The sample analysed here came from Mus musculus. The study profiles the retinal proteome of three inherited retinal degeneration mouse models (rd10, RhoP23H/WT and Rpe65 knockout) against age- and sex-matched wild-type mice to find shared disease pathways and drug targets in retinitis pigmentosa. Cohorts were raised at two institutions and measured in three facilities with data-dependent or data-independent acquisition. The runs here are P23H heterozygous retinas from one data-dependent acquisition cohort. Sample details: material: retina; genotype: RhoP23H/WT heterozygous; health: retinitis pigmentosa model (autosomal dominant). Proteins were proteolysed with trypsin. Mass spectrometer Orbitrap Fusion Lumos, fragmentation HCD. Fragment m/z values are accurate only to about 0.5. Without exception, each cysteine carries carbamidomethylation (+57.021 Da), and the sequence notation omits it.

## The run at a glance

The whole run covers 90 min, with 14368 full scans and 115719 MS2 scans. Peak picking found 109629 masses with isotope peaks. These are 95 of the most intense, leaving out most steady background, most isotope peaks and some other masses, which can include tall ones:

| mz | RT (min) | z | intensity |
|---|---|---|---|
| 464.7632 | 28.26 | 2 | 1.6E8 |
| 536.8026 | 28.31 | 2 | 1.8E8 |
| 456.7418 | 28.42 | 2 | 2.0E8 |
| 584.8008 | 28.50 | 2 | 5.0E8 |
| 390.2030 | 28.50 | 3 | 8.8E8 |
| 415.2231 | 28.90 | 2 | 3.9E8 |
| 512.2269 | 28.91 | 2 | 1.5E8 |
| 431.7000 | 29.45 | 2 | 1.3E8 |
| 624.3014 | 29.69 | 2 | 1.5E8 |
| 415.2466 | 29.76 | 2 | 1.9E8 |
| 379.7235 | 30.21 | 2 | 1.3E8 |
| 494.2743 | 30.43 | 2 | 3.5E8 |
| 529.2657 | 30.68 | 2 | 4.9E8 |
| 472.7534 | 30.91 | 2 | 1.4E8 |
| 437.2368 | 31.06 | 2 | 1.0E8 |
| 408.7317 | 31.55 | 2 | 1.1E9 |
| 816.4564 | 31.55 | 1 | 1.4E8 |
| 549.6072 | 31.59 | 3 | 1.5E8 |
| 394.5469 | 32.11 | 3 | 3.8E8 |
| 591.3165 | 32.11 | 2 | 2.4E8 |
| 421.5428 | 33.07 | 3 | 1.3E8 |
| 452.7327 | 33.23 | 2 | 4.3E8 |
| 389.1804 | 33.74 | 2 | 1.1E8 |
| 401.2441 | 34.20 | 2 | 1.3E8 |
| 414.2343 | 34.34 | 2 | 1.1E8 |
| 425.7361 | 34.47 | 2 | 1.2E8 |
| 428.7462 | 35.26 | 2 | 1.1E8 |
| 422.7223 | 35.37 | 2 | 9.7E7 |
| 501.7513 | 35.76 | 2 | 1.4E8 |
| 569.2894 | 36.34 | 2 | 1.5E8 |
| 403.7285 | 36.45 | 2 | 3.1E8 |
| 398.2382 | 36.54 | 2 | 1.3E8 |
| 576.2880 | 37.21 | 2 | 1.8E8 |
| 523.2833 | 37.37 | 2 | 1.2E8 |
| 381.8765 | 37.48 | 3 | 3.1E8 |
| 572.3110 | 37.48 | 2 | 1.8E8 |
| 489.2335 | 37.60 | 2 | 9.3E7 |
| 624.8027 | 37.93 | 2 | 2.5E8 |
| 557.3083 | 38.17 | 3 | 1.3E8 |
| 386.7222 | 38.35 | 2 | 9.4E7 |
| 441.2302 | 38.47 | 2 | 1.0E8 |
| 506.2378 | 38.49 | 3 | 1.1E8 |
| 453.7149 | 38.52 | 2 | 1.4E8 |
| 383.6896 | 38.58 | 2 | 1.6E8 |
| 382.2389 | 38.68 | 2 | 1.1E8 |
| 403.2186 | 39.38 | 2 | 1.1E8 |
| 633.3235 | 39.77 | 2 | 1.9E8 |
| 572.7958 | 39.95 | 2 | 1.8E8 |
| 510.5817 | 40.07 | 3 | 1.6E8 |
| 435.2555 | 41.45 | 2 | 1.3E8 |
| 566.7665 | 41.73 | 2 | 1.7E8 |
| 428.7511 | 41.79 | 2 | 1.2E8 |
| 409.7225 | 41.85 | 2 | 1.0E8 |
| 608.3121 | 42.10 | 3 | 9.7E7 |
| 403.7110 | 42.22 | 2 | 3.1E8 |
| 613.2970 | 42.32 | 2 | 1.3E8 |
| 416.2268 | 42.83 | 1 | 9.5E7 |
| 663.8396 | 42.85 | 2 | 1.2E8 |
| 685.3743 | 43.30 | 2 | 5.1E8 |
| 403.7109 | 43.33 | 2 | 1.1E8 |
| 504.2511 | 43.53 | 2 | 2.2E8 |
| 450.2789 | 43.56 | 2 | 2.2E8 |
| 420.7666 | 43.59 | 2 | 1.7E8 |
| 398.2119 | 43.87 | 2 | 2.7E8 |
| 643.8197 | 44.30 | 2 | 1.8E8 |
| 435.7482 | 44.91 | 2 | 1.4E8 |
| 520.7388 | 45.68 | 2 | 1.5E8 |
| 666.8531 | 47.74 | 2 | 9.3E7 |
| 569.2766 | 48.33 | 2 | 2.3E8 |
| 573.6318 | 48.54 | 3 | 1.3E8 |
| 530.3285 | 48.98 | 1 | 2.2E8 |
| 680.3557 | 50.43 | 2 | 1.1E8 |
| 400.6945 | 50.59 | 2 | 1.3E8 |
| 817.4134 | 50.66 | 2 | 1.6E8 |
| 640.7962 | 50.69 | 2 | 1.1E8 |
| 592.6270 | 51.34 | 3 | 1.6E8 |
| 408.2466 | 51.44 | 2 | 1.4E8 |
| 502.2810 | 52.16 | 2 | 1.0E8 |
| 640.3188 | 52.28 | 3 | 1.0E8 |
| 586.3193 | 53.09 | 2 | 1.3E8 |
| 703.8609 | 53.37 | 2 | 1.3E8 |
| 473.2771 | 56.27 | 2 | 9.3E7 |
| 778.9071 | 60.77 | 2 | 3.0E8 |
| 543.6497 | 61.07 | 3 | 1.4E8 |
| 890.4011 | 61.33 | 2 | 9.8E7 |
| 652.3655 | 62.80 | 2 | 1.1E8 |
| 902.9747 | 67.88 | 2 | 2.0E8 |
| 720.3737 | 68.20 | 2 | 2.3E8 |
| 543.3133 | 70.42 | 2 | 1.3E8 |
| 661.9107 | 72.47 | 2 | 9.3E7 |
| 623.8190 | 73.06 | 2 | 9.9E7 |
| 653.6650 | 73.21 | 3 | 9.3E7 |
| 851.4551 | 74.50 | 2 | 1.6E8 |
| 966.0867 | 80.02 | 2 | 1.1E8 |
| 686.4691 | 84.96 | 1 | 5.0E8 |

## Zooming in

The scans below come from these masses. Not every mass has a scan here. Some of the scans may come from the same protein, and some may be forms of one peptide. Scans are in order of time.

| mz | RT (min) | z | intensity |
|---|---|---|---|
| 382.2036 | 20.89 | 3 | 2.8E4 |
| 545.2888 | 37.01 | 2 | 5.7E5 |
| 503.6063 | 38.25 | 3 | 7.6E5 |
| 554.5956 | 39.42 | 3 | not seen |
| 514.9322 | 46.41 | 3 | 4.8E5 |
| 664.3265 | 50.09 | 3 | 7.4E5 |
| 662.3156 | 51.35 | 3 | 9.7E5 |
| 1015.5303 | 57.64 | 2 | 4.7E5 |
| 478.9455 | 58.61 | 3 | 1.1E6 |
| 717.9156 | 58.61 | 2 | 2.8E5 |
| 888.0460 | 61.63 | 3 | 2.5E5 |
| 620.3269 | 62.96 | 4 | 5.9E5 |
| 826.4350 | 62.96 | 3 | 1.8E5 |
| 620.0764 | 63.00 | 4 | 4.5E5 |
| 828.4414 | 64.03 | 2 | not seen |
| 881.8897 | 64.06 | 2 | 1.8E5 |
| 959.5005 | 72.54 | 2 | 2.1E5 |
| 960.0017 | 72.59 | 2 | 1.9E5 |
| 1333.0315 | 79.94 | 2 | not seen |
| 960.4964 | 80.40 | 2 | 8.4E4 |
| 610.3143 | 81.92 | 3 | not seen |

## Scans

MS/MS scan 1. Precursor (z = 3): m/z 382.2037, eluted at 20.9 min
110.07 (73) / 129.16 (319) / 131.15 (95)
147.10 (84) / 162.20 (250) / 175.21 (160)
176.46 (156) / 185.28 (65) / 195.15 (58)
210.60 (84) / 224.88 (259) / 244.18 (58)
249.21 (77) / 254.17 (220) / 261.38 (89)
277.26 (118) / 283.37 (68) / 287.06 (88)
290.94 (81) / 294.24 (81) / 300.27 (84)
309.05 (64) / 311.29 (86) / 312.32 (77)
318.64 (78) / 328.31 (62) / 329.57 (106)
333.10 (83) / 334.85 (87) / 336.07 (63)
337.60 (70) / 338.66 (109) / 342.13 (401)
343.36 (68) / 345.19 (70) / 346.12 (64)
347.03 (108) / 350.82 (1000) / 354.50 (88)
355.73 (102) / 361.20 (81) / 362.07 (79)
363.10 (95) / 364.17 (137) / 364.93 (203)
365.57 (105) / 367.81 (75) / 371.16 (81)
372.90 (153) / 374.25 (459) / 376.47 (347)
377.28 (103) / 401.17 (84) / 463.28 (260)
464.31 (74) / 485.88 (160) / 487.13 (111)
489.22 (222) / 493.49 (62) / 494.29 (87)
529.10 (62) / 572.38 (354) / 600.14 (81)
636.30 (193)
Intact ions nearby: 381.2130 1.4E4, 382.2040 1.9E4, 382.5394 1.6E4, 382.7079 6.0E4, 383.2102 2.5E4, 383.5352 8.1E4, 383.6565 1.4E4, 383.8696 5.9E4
Candidate: RPPPPHSSNR [99%]
Source protein: Phosphatidylinositol 4,5-bisphosphate 5-phosphatase A (Inpp5j, P59644)
Fragment ions: 175.21 -> y(1), 463.28 -> y(4), 254.17 -> b(2), 224.88 -> b(4)^2, 342.13 -> b(6)^2, 129.16 -> a(1), 485.88 -> b(9)^2 or y(9)-H2O^2, 110.07 -> immonium H, 464.31 -> y(4) isotope

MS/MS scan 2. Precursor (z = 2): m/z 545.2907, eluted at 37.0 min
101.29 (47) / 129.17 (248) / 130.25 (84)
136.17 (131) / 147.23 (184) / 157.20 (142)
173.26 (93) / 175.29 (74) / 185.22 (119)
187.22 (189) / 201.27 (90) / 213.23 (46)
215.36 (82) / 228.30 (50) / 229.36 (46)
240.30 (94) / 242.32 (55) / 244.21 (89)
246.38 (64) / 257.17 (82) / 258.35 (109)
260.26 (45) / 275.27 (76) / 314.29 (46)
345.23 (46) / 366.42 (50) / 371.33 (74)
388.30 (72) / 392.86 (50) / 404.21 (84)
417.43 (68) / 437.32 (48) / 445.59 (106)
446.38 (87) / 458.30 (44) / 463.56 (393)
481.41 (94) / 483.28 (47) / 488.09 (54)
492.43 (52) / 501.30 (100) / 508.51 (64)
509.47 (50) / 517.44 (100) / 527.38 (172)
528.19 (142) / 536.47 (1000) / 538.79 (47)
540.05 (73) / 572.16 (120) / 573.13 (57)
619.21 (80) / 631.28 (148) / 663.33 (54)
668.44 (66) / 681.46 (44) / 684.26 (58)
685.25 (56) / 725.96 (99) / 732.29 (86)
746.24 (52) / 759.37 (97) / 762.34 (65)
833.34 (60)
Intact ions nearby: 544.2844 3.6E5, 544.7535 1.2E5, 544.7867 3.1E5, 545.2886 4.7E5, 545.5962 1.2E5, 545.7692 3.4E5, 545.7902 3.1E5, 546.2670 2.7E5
Candidate: QQTCALLQK [99%]
Source protein: ABC-type organic anion transporter ABCA8B (Abca8b, Q8K440)
Fragment ions: 147.23 -> y(1), 275.27 -> y(2), 388.30 -> y(3), 501.30 -> y(4), 732.29 -> y(6), 833.34 -> y(7), 481.41 -> y(8)^2, 483.28 -> y(4)-H2O, 684.26 -> b(6)-H2O, 257.17 -> b(2) or y(2)-H2O, 572.16 -> b(5)-NH3 or y(5), 536.47 -> precursor-H2O^2

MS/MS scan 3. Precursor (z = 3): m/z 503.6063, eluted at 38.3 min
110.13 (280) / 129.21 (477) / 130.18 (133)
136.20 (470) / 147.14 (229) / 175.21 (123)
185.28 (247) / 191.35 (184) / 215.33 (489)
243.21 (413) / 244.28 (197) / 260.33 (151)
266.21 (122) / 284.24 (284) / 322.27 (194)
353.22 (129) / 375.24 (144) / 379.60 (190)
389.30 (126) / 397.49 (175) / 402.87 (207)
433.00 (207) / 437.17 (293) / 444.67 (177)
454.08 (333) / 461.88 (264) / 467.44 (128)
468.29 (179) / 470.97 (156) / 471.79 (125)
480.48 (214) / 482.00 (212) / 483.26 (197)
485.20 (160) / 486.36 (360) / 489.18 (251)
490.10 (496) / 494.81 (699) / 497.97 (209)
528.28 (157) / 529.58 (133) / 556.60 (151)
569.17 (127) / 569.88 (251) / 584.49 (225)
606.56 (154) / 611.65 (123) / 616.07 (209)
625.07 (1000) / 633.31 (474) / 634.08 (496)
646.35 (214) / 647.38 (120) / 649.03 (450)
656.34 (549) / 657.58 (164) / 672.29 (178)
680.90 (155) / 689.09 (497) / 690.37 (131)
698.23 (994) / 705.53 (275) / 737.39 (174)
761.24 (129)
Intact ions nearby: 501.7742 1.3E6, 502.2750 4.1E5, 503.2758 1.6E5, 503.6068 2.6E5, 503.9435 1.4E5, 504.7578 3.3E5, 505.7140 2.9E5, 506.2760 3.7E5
Candidate: SLDESALCIFILK [70%]; alternatively FLEVM(+15.99)QEKVELK [10%]; alternatively none of these [20%]
More than one peptide fits the precursor and some of the fragments.
Source protein: Plexin-A4 (Plxna4, Q80UG2), if the peptide is right
Fragment ions, assuming the first: 147.14 -> y(1), 260.33 -> y(2), 633.31 -> y(5), 397.49 -> y(6)^2, 454.08 -> y(7)^2, 625.07 -> b(11)^2, 129.21 -> y(1)-H2O, 486.36 -> b(9)-H2O^2

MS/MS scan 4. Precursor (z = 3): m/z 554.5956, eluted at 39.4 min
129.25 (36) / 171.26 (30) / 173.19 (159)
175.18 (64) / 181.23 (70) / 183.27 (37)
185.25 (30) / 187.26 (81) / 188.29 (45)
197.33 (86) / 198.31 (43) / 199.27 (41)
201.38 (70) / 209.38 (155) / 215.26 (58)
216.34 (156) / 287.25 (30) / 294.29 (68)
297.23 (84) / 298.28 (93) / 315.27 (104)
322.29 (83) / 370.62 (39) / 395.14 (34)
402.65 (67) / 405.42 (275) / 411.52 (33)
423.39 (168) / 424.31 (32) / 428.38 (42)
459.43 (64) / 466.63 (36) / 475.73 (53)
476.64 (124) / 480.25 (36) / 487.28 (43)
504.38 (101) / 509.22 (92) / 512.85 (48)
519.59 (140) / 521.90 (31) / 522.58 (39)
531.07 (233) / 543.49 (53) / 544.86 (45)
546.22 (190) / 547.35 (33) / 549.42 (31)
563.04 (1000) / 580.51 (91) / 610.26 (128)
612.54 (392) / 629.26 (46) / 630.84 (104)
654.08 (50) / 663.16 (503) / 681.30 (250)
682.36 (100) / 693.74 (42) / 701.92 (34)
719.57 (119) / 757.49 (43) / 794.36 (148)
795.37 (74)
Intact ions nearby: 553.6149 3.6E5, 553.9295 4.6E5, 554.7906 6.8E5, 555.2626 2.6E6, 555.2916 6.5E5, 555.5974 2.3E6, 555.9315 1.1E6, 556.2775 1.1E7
Candidate: SERNSGAGSAGGGPGGTGGK via the M+1 peak [60%]; alternatively none of these [40%]
Source protein: DDB1- and CUL4-associated factor 15 (Dcaf15, Q6PFH3), if the peptide is right
Fragment ions: 480.25 -> y(13)^2, 487.28 -> b(4), 546.22 -> a(5), 187.26 -> b(3)^2 or y(2)-NH3

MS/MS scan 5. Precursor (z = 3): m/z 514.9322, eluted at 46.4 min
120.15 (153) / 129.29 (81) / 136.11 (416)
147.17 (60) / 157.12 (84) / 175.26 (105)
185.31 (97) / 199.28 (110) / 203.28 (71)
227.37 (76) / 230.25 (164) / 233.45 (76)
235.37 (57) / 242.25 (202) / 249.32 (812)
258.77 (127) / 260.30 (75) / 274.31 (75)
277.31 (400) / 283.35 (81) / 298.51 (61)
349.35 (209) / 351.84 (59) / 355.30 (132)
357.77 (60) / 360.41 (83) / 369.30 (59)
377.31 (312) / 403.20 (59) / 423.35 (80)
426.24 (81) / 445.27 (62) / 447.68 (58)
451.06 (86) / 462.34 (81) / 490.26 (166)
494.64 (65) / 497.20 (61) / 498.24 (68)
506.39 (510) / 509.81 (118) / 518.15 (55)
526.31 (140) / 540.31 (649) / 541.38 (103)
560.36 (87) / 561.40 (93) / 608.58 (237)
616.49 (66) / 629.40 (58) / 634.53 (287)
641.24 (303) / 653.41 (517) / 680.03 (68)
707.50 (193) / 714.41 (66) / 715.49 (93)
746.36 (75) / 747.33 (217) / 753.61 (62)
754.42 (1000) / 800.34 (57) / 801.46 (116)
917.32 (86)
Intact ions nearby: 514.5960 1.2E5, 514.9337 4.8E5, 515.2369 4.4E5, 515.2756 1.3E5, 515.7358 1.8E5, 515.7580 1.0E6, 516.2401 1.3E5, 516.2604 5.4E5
Candidate: EEQHQLAVNAYLK [80%]; alternatively none of these [20%]
Source protein: Eukaryotic translation initiation factor 3 subunit A (Eif3a, P23116), if the peptide is right
Fragment ions: 147.17 -> y(1), 260.30 -> y(2), 423.35 -> y(3), 608.58 -> y(5), 242.25 -> y(2)-H2O, 369.30 -> b(3)-H2O, 506.39 -> b(4)-H2O, 747.33 -> b(6)-H2O, 707.50 -> y(6) or y(12)^2, 136.11 -> immonium Y

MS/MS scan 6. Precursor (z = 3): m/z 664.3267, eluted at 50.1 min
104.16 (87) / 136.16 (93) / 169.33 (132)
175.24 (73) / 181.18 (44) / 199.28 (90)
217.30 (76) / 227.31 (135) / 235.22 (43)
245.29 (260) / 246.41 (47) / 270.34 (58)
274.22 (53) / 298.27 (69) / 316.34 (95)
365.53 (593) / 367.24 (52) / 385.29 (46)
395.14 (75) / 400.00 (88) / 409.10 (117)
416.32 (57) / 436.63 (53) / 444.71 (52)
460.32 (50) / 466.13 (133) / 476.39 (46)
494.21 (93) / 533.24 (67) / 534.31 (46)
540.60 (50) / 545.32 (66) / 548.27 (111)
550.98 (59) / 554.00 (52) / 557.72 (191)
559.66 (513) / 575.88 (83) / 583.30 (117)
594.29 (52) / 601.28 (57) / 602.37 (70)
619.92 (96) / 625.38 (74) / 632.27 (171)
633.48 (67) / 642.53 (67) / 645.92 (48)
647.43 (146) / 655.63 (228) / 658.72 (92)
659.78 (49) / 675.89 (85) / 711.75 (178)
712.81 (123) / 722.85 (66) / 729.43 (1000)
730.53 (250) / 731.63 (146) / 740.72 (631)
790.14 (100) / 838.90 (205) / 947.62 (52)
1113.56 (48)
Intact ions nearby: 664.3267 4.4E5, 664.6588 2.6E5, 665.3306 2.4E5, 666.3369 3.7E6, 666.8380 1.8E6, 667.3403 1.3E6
Candidate: EDAPVGPHLQSMPSEQIR [99%]
Source protein: Eukaryotic translation initiation factor 3 subunit A (Eif3a, P23116)
Fragment ions: 175.24 -> y(1), 416.32 -> y(3), 545.32 -> y(4), 729.43 -> y(6), 365.53 -> y(6)^2, 947.62 -> y(8), 740.72 -> y(13)^2, 790.14 -> y(14)^2, 838.90 -> y(15)^2, 559.66 -> y(15)^3, 583.30 -> y(16)^3, 245.29 -> b(2), 316.34 -> b(3), 270.34 -> y(2)-H2O, 227.31 -> b(2)-H2O, 298.27 -> b(3)-H2O, 1113.56 -> b(11)-H2O, 217.30 -> a(2), 385.29 -> a(4), 494.21 -> y(13)^3 or b(5)-H2O, 557.72 -> b(11)-H2O^2 or b(11)-NH3^2, 632.27 -> y(5) or b(12)^2, 658.72 -> precursor-H2O^3, 104.16 -> immonium M, 730.53 -> y(6) isotope

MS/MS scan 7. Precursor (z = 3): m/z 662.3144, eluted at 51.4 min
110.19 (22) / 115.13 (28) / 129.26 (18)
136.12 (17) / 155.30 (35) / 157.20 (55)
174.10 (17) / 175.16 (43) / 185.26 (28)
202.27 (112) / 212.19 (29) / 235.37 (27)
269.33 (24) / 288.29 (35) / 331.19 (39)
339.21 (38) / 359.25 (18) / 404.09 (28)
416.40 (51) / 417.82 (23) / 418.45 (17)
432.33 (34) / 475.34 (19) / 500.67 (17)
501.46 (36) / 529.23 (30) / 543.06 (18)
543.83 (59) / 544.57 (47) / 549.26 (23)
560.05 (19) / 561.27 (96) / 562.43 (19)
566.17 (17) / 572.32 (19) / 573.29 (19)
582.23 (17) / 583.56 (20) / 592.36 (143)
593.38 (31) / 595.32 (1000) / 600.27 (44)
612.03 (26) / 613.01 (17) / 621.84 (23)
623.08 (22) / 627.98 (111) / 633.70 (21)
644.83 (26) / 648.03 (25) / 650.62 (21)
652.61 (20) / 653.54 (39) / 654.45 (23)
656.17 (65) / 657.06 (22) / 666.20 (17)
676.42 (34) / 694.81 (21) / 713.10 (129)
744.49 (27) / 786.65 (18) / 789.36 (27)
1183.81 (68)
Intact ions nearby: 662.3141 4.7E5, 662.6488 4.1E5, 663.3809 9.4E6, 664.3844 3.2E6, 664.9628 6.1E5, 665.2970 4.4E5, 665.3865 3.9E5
Candidate: SNPGGFGIAPHCLDEGTVR via the M+1 peak [85%]; alternatively none of these [15%]
Source protein: Centromere protein V (Cenpv, Q9CXS4)
Fragment ions: 175.16 -> y(1), 432.33 -> y(4), 561.27 -> y(5), 676.42 -> y(6), 789.36 -> y(7), 1183.81 -> y(10), 592.36 -> y(10)^2, 627.98 -> y(11)^2, 713.10 -> y(13)^2, 595.32 -> y(17)^3, 202.27 -> b(2), 157.20 -> y(1)-H2O, 600.27 -> b(7)-NH3, 656.17 -> precursor-H2O^3, 110.19 -> immonium H, 562.43 -> y(5) isotope

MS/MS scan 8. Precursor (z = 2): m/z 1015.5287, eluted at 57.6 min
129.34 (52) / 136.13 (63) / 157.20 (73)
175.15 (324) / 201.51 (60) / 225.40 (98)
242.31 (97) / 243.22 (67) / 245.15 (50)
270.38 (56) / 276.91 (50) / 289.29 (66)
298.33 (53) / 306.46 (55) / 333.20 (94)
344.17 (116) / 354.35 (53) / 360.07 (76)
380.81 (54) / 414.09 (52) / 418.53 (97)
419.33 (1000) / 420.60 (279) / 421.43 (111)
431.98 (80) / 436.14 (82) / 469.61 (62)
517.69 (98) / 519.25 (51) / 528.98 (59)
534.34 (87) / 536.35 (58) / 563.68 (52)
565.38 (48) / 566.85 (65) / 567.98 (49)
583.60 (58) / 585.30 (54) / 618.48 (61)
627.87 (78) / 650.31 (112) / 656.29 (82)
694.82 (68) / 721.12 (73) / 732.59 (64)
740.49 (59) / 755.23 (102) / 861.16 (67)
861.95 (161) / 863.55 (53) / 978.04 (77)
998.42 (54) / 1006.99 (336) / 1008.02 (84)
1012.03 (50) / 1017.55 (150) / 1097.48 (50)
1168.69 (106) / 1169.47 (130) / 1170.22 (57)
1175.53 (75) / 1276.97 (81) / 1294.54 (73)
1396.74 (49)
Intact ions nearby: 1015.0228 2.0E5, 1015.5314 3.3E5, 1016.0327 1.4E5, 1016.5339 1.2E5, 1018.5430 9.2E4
Candidate: RLQQTQAQVDEVVDIMR via the M+1 peak [85%]; alternatively none of these [15%]
Source protein: Vesicle-associated membrane protein 2 (Vamp2, P63044)
Fragment ions: 175.15 -> y(1), 419.33 -> y(3), 534.34 -> y(4), 732.59 -> y(6), 270.38 -> b(2), 1168.69 -> b(10), 1396.74 -> b(12), 157.20 -> y(1)-H2O, 289.29 -> y(2)-NH3, 242.31 -> a(2), 1006.99 -> precursor-NH3^2

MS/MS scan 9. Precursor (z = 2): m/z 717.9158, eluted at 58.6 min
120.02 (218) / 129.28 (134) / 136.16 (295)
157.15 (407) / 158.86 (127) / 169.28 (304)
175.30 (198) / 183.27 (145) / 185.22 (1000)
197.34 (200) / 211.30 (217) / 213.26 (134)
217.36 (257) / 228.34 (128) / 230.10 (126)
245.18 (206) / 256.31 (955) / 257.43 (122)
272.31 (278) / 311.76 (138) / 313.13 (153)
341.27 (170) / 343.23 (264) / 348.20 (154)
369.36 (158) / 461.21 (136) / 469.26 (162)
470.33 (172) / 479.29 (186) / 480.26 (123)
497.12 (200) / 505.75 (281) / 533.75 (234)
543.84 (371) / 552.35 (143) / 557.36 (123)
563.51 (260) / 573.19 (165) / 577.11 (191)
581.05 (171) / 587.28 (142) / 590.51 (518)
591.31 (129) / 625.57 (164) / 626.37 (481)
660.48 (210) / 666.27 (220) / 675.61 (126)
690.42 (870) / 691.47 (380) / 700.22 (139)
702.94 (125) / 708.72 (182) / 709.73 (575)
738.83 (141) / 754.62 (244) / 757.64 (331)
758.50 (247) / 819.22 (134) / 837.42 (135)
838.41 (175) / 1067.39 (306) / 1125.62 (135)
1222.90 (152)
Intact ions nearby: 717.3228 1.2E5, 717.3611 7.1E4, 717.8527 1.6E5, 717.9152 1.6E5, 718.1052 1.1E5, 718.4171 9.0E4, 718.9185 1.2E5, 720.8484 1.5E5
Candidate: ALALGATFPLHAPR [99%]
Source protein: Regulator of G-protein signaling 9-binding protein (Rgs9bp, Q148R9)
Fragment ions: 175.30 -> y(1), 272.31 -> y(2), 343.23 -> y(3), 690.42 -> y(6), 837.42 -> y(7), 590.51 -> y(11)^2, 185.22 -> b(2), 256.31 -> b(3), 369.36 -> b(4), 479.29 -> b(6)-H2O, 228.34 -> a(3), 341.27 -> a(4), 157.15 -> a(2) or y(1)-H2O, 120.02 -> immonium F, 691.47 -> y(6) isotope

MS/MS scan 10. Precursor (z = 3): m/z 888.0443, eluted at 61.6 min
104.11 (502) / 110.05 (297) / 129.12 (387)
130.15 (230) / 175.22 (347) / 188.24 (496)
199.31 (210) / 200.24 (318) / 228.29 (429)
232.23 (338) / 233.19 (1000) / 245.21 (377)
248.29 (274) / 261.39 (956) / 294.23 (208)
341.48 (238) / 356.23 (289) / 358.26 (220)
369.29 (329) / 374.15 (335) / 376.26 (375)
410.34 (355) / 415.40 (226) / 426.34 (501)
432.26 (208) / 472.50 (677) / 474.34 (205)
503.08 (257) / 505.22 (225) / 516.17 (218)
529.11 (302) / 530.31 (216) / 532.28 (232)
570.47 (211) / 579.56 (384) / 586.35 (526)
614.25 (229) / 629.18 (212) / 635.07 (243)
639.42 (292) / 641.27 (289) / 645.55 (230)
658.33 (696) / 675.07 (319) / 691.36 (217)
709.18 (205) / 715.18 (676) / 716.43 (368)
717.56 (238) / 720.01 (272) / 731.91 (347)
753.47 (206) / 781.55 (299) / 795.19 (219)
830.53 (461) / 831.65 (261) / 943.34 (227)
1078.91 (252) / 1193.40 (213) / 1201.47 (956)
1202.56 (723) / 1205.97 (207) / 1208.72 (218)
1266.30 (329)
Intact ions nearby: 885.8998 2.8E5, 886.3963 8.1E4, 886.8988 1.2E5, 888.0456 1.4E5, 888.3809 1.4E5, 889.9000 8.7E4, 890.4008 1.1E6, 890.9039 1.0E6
Candidate: MEDEEELAHQYETIIDECGHGR via the M+1 peak [85%]; alternatively none of these [15%]
Source protein: Synaptic vesicle glycoprotein 2B (Sv2b, Q8BG39)
Fragment ions: 175.22 -> y(1), 232.23 -> y(2), 369.29 -> y(3), 426.34 -> y(4), 586.35 -> y(5), 830.53 -> y(7), 472.50 -> y(8)^2, 579.56 -> y(10)^2, 1078.91 -> y(18)^2, 720.01 -> y(18)^3, 1201.47 -> y(20)^2, 376.26 -> b(3), 505.22 -> b(4), 474.34 -> b(8)^2, 635.07 -> y(11)-H2O^2, 233.19 -> a(2), 358.26 -> y(6)^2 or b(3)-H2O, 104.11 -> immonium M, 110.05 -> immonium H, 831.65 -> y(7) isotope

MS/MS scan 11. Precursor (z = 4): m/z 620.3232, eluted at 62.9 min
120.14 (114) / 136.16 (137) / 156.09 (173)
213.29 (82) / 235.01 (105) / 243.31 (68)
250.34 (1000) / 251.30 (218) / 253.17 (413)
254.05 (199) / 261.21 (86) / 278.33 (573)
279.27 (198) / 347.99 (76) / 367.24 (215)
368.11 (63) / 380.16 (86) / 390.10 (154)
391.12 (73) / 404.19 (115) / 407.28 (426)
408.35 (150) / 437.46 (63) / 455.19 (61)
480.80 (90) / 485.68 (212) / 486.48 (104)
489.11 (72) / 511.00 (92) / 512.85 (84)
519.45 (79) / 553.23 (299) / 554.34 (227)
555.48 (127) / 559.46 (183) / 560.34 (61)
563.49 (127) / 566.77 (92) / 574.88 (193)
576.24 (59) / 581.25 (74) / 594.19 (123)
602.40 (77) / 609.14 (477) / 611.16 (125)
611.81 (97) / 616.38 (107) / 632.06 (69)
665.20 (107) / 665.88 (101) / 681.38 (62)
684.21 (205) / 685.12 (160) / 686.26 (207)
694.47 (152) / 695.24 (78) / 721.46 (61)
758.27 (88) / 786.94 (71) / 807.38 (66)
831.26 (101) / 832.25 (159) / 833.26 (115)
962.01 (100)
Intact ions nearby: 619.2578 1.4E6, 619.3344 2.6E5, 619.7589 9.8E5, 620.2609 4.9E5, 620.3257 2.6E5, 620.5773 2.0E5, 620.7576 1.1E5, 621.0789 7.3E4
Candidate: IDTHNIIVN(+0.98)QLVFPDPEKPCK [45%]; alternatively IDTHNIIVNQ(+0.98)LVFPDPEKPCK [30%]; alternatively none of these [25%]
Too few site-determining ions to place the modification firmly.
Source protein: ATPase GET3 (Get3, O54984), if the peptide is right
Fragment ions, assuming the first: 404.19 -> y(3), 758.27 -> y(6), 437.46 -> y(7)^2, 559.46 -> y(9)^2, 609.14 -> y(10)^2, 786.94 -> y(13)^2, 581.25 -> b(5), 694.47 -> b(6), 347.99 -> b(6)^2, 807.38 -> b(7), 632.06 -> b(11)^2, 681.38 -> b(12)^2, 553.23 -> a(5), 120.14 -> immonium F

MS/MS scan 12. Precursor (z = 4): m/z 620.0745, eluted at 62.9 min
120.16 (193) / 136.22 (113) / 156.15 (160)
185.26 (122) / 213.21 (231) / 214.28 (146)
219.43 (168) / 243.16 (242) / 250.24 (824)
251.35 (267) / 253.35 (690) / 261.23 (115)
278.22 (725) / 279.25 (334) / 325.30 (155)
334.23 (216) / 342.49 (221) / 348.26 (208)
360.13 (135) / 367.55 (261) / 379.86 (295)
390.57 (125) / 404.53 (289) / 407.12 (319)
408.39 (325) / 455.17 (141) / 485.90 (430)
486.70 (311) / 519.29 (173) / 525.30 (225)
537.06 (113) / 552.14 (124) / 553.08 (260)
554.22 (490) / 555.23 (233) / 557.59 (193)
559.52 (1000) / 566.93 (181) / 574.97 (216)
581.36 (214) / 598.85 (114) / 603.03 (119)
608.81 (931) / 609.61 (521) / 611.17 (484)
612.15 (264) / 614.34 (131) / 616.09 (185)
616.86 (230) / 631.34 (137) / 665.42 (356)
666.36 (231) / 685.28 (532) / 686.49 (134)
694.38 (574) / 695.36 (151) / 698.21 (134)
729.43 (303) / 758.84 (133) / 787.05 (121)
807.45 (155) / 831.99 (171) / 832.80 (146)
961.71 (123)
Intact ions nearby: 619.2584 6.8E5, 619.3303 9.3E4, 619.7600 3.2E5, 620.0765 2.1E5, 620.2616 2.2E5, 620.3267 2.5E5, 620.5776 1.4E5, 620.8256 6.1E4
Candidate: IDTHNIIVNQLVFPDPEKPCK [99%]
Source protein: ATPase GET3 (Get3, O54984)
Fragment ions: 379.86 -> y(6)^2, 485.90 -> y(8)^2, 559.52 -> y(9)^2, 608.81 -> y(10)^2, 665.42 -> y(11)^2, 729.43 -> y(12)^2, 581.36 -> b(5), 694.38 -> b(6), 807.45 -> b(7), 574.97 -> b(10)^2, 631.34 -> b(11)^2, 120.16 -> immonium F, 695.36 -> b(6) isotope

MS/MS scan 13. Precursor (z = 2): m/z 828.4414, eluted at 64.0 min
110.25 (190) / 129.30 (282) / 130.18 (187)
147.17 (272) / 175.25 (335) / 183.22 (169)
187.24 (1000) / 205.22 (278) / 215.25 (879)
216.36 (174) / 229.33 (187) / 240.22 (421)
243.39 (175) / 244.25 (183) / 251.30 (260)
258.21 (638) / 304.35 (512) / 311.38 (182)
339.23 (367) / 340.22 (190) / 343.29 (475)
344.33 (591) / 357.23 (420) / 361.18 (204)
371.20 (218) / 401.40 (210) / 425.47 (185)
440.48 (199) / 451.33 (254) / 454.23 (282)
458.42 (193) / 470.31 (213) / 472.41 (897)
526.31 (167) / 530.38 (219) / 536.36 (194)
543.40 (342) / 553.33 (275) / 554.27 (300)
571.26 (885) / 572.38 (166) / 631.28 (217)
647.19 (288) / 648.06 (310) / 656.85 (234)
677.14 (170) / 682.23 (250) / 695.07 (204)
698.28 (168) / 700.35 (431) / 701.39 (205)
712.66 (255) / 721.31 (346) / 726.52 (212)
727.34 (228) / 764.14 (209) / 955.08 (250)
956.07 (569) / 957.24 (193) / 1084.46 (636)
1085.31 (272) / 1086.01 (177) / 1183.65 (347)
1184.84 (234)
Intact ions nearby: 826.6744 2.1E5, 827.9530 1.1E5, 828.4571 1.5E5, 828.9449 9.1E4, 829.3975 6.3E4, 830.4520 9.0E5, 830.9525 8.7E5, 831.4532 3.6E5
Candidate: TLEQVEPLN(+0.98)TEILR [90%]
Source protein: ABC-type organic anion transporter ABCA8B (Abca8b, Q8K440)
Fragment ions: 175.25 -> y(1), 401.40 -> y(3), 530.38 -> y(4), 631.28 -> y(5), 215.25 -> b(2), 344.33 -> b(3), 472.41 -> b(4), 571.26 -> b(5), 700.35 -> b(6), 454.23 -> b(4)-H2O, 553.33 -> b(5)-H2O, 554.27 -> b(5)-NH3, 187.24 -> a(2), 543.40 -> y(9)^2 or a(5), 572.38 -> b(5) isotope, 701.39 -> b(6) isotope

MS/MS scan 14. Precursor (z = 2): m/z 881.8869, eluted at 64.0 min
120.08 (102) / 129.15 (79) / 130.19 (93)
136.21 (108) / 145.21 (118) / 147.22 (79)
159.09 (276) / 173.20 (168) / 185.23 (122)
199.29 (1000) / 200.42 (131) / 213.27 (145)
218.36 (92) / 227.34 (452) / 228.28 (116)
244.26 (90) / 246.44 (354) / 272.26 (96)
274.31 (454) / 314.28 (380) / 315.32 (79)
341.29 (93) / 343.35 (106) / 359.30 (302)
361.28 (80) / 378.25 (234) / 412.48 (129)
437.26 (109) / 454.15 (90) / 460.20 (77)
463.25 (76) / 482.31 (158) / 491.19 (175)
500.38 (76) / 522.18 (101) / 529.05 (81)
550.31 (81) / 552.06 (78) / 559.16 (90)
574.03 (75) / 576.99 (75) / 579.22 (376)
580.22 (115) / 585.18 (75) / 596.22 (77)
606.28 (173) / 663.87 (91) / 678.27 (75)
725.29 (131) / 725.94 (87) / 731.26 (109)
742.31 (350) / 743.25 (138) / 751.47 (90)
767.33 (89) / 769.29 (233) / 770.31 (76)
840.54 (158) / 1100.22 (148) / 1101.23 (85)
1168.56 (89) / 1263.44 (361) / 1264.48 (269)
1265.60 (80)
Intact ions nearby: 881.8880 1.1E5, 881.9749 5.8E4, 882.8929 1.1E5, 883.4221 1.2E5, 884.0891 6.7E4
Candidate: none found

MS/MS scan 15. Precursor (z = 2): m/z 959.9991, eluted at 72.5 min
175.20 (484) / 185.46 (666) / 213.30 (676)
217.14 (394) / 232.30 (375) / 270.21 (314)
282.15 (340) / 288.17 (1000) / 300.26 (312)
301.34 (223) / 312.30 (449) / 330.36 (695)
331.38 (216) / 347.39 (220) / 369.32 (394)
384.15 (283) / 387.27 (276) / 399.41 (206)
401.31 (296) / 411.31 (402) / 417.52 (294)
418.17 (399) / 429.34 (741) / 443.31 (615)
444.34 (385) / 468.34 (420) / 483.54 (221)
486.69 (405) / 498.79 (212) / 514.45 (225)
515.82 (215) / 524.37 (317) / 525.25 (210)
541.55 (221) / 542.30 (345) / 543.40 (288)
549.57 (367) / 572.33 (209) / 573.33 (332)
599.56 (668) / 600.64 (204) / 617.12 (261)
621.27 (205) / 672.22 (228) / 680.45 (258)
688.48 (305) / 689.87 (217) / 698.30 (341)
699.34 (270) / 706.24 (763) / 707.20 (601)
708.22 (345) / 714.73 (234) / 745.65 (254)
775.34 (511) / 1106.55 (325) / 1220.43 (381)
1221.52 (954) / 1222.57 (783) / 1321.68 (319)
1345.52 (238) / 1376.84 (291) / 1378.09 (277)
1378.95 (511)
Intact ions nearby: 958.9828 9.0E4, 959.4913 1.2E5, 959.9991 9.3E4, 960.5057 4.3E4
Candidate: VLSELGVDAQSLSAMEIR via the M+1 peak [50%]; alternatively VLSELGVDAQ(+0.98)SLSAMEIR [35%]; alternatively none of these [15%]
The 1 Da shift has two readings: isotope or deamidation.
Source protein: Isoleucine--tRNA ligase, mitochondrial (Iars2, Q8BIJ6)
Fragment ions, assuming the first: 175.20 -> y(1), 288.17 -> y(2), 417.52 -> y(3), 706.24 -> y(6), 1220.43 -> y(11), 1376.84 -> y(13), 745.65 -> y(14)^2, 213.30 -> b(2), 300.26 -> b(3), 429.34 -> b(4), 542.30 -> b(5), 599.56 -> b(6), 698.30 -> b(7), 270.21 -> y(2)-H2O, 399.41 -> y(3)-H2O, 282.15 -> b(3)-H2O, 411.31 -> b(4)-H2O, 524.37 -> b(5)-H2O, 680.45 -> b(7)-H2O, 401.31 -> a(4), 514.45 -> a(5), 600.64 -> b(6) isotope

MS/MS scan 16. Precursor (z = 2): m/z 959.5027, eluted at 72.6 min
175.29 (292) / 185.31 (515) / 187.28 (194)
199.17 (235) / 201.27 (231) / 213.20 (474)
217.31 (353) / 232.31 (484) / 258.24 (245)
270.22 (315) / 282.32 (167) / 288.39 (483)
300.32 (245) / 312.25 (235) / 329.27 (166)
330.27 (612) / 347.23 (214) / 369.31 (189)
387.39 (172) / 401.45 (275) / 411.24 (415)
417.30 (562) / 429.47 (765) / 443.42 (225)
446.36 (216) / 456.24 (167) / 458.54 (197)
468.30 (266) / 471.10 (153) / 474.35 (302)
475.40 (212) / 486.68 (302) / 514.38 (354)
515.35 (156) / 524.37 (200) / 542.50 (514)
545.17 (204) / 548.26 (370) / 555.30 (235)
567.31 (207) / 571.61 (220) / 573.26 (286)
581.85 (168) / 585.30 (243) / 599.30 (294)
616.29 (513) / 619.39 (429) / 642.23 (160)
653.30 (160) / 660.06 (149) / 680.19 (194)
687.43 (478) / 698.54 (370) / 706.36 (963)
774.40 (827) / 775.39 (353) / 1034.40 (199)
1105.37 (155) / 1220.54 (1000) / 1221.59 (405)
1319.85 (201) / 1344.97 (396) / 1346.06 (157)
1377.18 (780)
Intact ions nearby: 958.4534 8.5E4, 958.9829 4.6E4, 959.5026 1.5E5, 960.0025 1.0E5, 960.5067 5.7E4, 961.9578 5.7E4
Candidate: VLSELGVDAQSLSAMEIR [99%]
Source protein: Isoleucine--tRNA ligase, mitochondrial (Iars2, Q8BIJ6)
Fragment ions: 175.29 -> y(1), 288.39 -> y(2), 417.30 -> y(3), 548.26 -> y(4), 619.39 -> y(5), 706.36 -> y(6), 1034.40 -> y(9), 1220.54 -> y(11), 1319.85 -> y(12), 213.20 -> b(2), 300.32 -> b(3), 429.47 -> b(4), 542.50 -> b(5), 599.30 -> b(6), 698.54 -> b(7), 270.22 -> y(2)-H2O, 282.32 -> b(3)-H2O, 411.24 -> b(4)-H2O, 524.37 -> b(5)-H2O, 185.31 -> a(2), 514.38 -> a(5), 1221.59 -> y(11) isotope

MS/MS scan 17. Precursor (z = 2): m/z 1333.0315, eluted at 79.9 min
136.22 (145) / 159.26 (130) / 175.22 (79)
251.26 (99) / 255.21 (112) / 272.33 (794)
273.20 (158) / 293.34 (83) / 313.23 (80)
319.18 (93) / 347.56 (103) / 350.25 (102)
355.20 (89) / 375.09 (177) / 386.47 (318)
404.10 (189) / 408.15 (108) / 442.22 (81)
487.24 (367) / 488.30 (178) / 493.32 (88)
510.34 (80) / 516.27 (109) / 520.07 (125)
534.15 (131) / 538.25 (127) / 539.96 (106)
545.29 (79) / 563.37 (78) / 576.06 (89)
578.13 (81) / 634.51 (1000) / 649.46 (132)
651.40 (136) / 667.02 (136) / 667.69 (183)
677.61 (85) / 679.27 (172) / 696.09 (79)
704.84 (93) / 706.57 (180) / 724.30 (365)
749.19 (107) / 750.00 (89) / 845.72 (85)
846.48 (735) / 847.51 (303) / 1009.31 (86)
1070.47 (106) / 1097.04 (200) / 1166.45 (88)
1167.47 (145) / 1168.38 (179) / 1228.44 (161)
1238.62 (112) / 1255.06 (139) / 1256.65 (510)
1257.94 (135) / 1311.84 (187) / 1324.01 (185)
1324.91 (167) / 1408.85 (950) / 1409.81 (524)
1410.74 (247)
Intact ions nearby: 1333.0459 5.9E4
Candidate: DGSDYEGWCWPGSASYPDFTNPR via the M+1 peak [75%]; alternatively none of these [25%]
Source protein: Neutral alpha-glucosidase AB (Ganab, Q8BHN3), if the peptide is right
Fragment ions: 175.22 -> y(1), 272.33 -> y(2), 386.47 -> y(3), 487.24 -> y(4), 634.51 -> y(5), 846.48 -> y(7), 1167.47 -> y(10), 1311.84 -> y(12), 1408.85 -> y(13), 375.09 -> b(4), 538.25 -> b(5), 724.30 -> b(7), 1070.47 -> b(9), 1256.65 -> b(10), 696.09 -> y(13)-H2O^2, 649.46 -> b(6)-H2O, 706.57 -> b(7)-H2O, 1238.62 -> b(10)-H2O, 510.34 -> a(5), 1324.01 -> precursor-H2O^2, 136.22 -> immonium Y, 159.26 -> immonium W, 847.51 -> y(7) isotope, 1409.81 -> y(13) isotope

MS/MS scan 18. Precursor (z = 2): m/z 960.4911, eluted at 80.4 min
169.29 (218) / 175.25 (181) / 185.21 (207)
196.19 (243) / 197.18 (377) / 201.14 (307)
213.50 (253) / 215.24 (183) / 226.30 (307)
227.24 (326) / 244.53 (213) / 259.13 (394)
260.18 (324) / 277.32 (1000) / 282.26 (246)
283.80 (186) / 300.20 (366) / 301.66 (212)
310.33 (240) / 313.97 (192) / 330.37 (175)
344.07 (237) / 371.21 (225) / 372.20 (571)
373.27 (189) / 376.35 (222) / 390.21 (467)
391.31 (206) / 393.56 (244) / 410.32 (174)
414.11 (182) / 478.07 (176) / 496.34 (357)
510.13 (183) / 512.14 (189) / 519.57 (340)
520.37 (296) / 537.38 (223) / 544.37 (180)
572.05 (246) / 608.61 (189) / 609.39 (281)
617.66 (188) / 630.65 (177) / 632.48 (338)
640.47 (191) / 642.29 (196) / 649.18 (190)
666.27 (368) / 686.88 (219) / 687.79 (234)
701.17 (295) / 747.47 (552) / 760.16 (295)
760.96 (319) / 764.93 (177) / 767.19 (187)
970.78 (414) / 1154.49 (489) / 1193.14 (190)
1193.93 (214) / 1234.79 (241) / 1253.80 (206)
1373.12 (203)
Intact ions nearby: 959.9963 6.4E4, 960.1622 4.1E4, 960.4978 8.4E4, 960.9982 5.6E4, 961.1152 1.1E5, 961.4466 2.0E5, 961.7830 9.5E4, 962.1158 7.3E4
Candidate: EM(+15.99)IFEVLAPLAENDAIK via the M+1 peak [60%]; alternatively none of these [40%]
Source protein: Rap1 GTPase-GDP dissociation stimulator 1 (Rap1gds1, E9Q912), if the peptide is right
Fragment ions: 760.16 -> y(7), 970.78 -> y(9), 1154.49 -> y(11), 1253.80 -> y(12), 277.32 -> b(2), 390.21 -> b(3), 537.38 -> b(4), 666.27 -> b(5), 259.13 -> b(2)-H2O, 372.20 -> b(3)-H2O, 747.47 -> b(6)-H2O, 373.27 -> b(3)-H2O isotope

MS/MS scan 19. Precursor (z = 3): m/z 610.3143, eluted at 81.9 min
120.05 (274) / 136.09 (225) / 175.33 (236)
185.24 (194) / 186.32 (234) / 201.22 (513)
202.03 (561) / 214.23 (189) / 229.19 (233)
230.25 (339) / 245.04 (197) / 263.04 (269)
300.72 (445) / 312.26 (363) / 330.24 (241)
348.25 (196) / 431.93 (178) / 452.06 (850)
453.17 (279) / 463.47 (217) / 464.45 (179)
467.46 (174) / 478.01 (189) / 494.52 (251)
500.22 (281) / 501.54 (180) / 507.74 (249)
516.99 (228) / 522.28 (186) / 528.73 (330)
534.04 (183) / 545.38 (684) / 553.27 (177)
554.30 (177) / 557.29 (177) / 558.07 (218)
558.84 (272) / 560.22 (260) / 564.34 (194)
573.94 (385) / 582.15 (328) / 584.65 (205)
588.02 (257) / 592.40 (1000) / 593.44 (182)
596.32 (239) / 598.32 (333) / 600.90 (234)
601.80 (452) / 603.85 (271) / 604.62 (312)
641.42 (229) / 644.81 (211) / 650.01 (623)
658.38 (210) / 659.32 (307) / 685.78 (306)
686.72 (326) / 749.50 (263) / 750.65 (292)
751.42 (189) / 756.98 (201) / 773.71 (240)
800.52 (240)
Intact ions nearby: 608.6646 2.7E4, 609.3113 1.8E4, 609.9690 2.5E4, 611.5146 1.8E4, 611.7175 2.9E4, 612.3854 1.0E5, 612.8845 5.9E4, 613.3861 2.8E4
Candidate: NSGAGSAGGGPGGTGGKRAVGR via the M+1 peak [95%]
Source protein: DDB1- and CUL4-associated factor 15 (Dcaf15, Q6PFH3)
Fragment ions: 175.33 -> y(1), 686.72 -> y(6), 800.52 -> y(8), 557.29 -> y(12)^2, 330.24 -> b(4), 545.38 -> b(7), 659.32 -> b(9), 749.50 -> b(19)^2, 214.23 -> y(2)-H2O, 312.26 -> b(4)-H2O, 641.42 -> b(9)-H2O, 202.03 -> b(2) or y(4)^2

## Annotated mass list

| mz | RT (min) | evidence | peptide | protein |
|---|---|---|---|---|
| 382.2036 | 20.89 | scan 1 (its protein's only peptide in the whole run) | RPPPPHSSNR | Inpp5j (rests on one peptide) |
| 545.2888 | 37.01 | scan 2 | QQTCALLQK | Abca8b |
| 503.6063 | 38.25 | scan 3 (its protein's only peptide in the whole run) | SLDESALCIFILK (uncertain) | Plxna4, if the peptide is right (rests on one peptide) |
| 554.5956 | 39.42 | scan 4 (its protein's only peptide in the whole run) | SERNSGAGSAGGGPGGTGGK via the M+1 peak (uncertain) | Dcaf15, if the peptide is right (rests on one peptide) |
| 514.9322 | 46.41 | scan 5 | EEQHQLAVNAYLK (uncertain) | Eif3a, if the peptide is right |
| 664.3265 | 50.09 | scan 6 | EDAPVGPHLQSMPSEQIR | Eif3a |
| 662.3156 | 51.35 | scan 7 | SNPGGFGIAPHCLDEGTVR via the M+1 peak | Cenpv |
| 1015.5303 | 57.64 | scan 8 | RLQQTQAQVDEVVDIMR via the M+1 peak | Vamp2 |
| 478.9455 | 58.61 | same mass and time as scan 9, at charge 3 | ALALGATFPLHAPR | Rgs9bp |
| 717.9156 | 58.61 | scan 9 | ALALGATFPLHAPR | Rgs9bp |
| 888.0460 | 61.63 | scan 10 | MEDEEELAHQYETIIDECGHGR via the M+1 peak | Sv2b |
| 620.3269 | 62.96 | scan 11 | IDTHNIIVN(+0.98)QLVFPDPEKPCK (only a guess) | Get3, if the peptide is right |
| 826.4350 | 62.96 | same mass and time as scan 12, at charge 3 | IDTHNIIVNQLVFPDPEKPCK | Get3 |
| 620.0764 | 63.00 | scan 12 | IDTHNIIVNQLVFPDPEKPCK | Get3 |
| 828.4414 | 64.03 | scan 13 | TLEQVEPLN(+0.98)TEILR | Abca8b |
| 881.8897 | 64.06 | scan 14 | unknown | - |
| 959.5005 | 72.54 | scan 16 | VLSELGVDAQSLSAMEIR | Iars2 |
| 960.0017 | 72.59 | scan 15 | VLSELGVDAQSLSAMEIR via the M+1 peak (uncertain) | Iars2 |
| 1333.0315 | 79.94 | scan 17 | DGSDYEGWCWPGSASYPDFTNPR via the M+1 peak (uncertain) | Ganab, if the peptide is right |
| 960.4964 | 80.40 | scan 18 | EM(+15.99)IFEVLAPLAENDAIK via the M+1 peak (uncertain) | Rap1gds1, if the peptide is right |
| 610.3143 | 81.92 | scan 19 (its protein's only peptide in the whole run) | NSGAGSAGGGPGGTGGKRAVGR via the M+1 peak | Dcaf15 (rests on one peptide) |

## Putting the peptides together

- Scans 2 and 13: 2 peptides of ABC-type organic anion transporter ABCA8B (Abca8b, Q8K440). These scans cover residues 10-18 and 1519-1532 of its 1620 residues.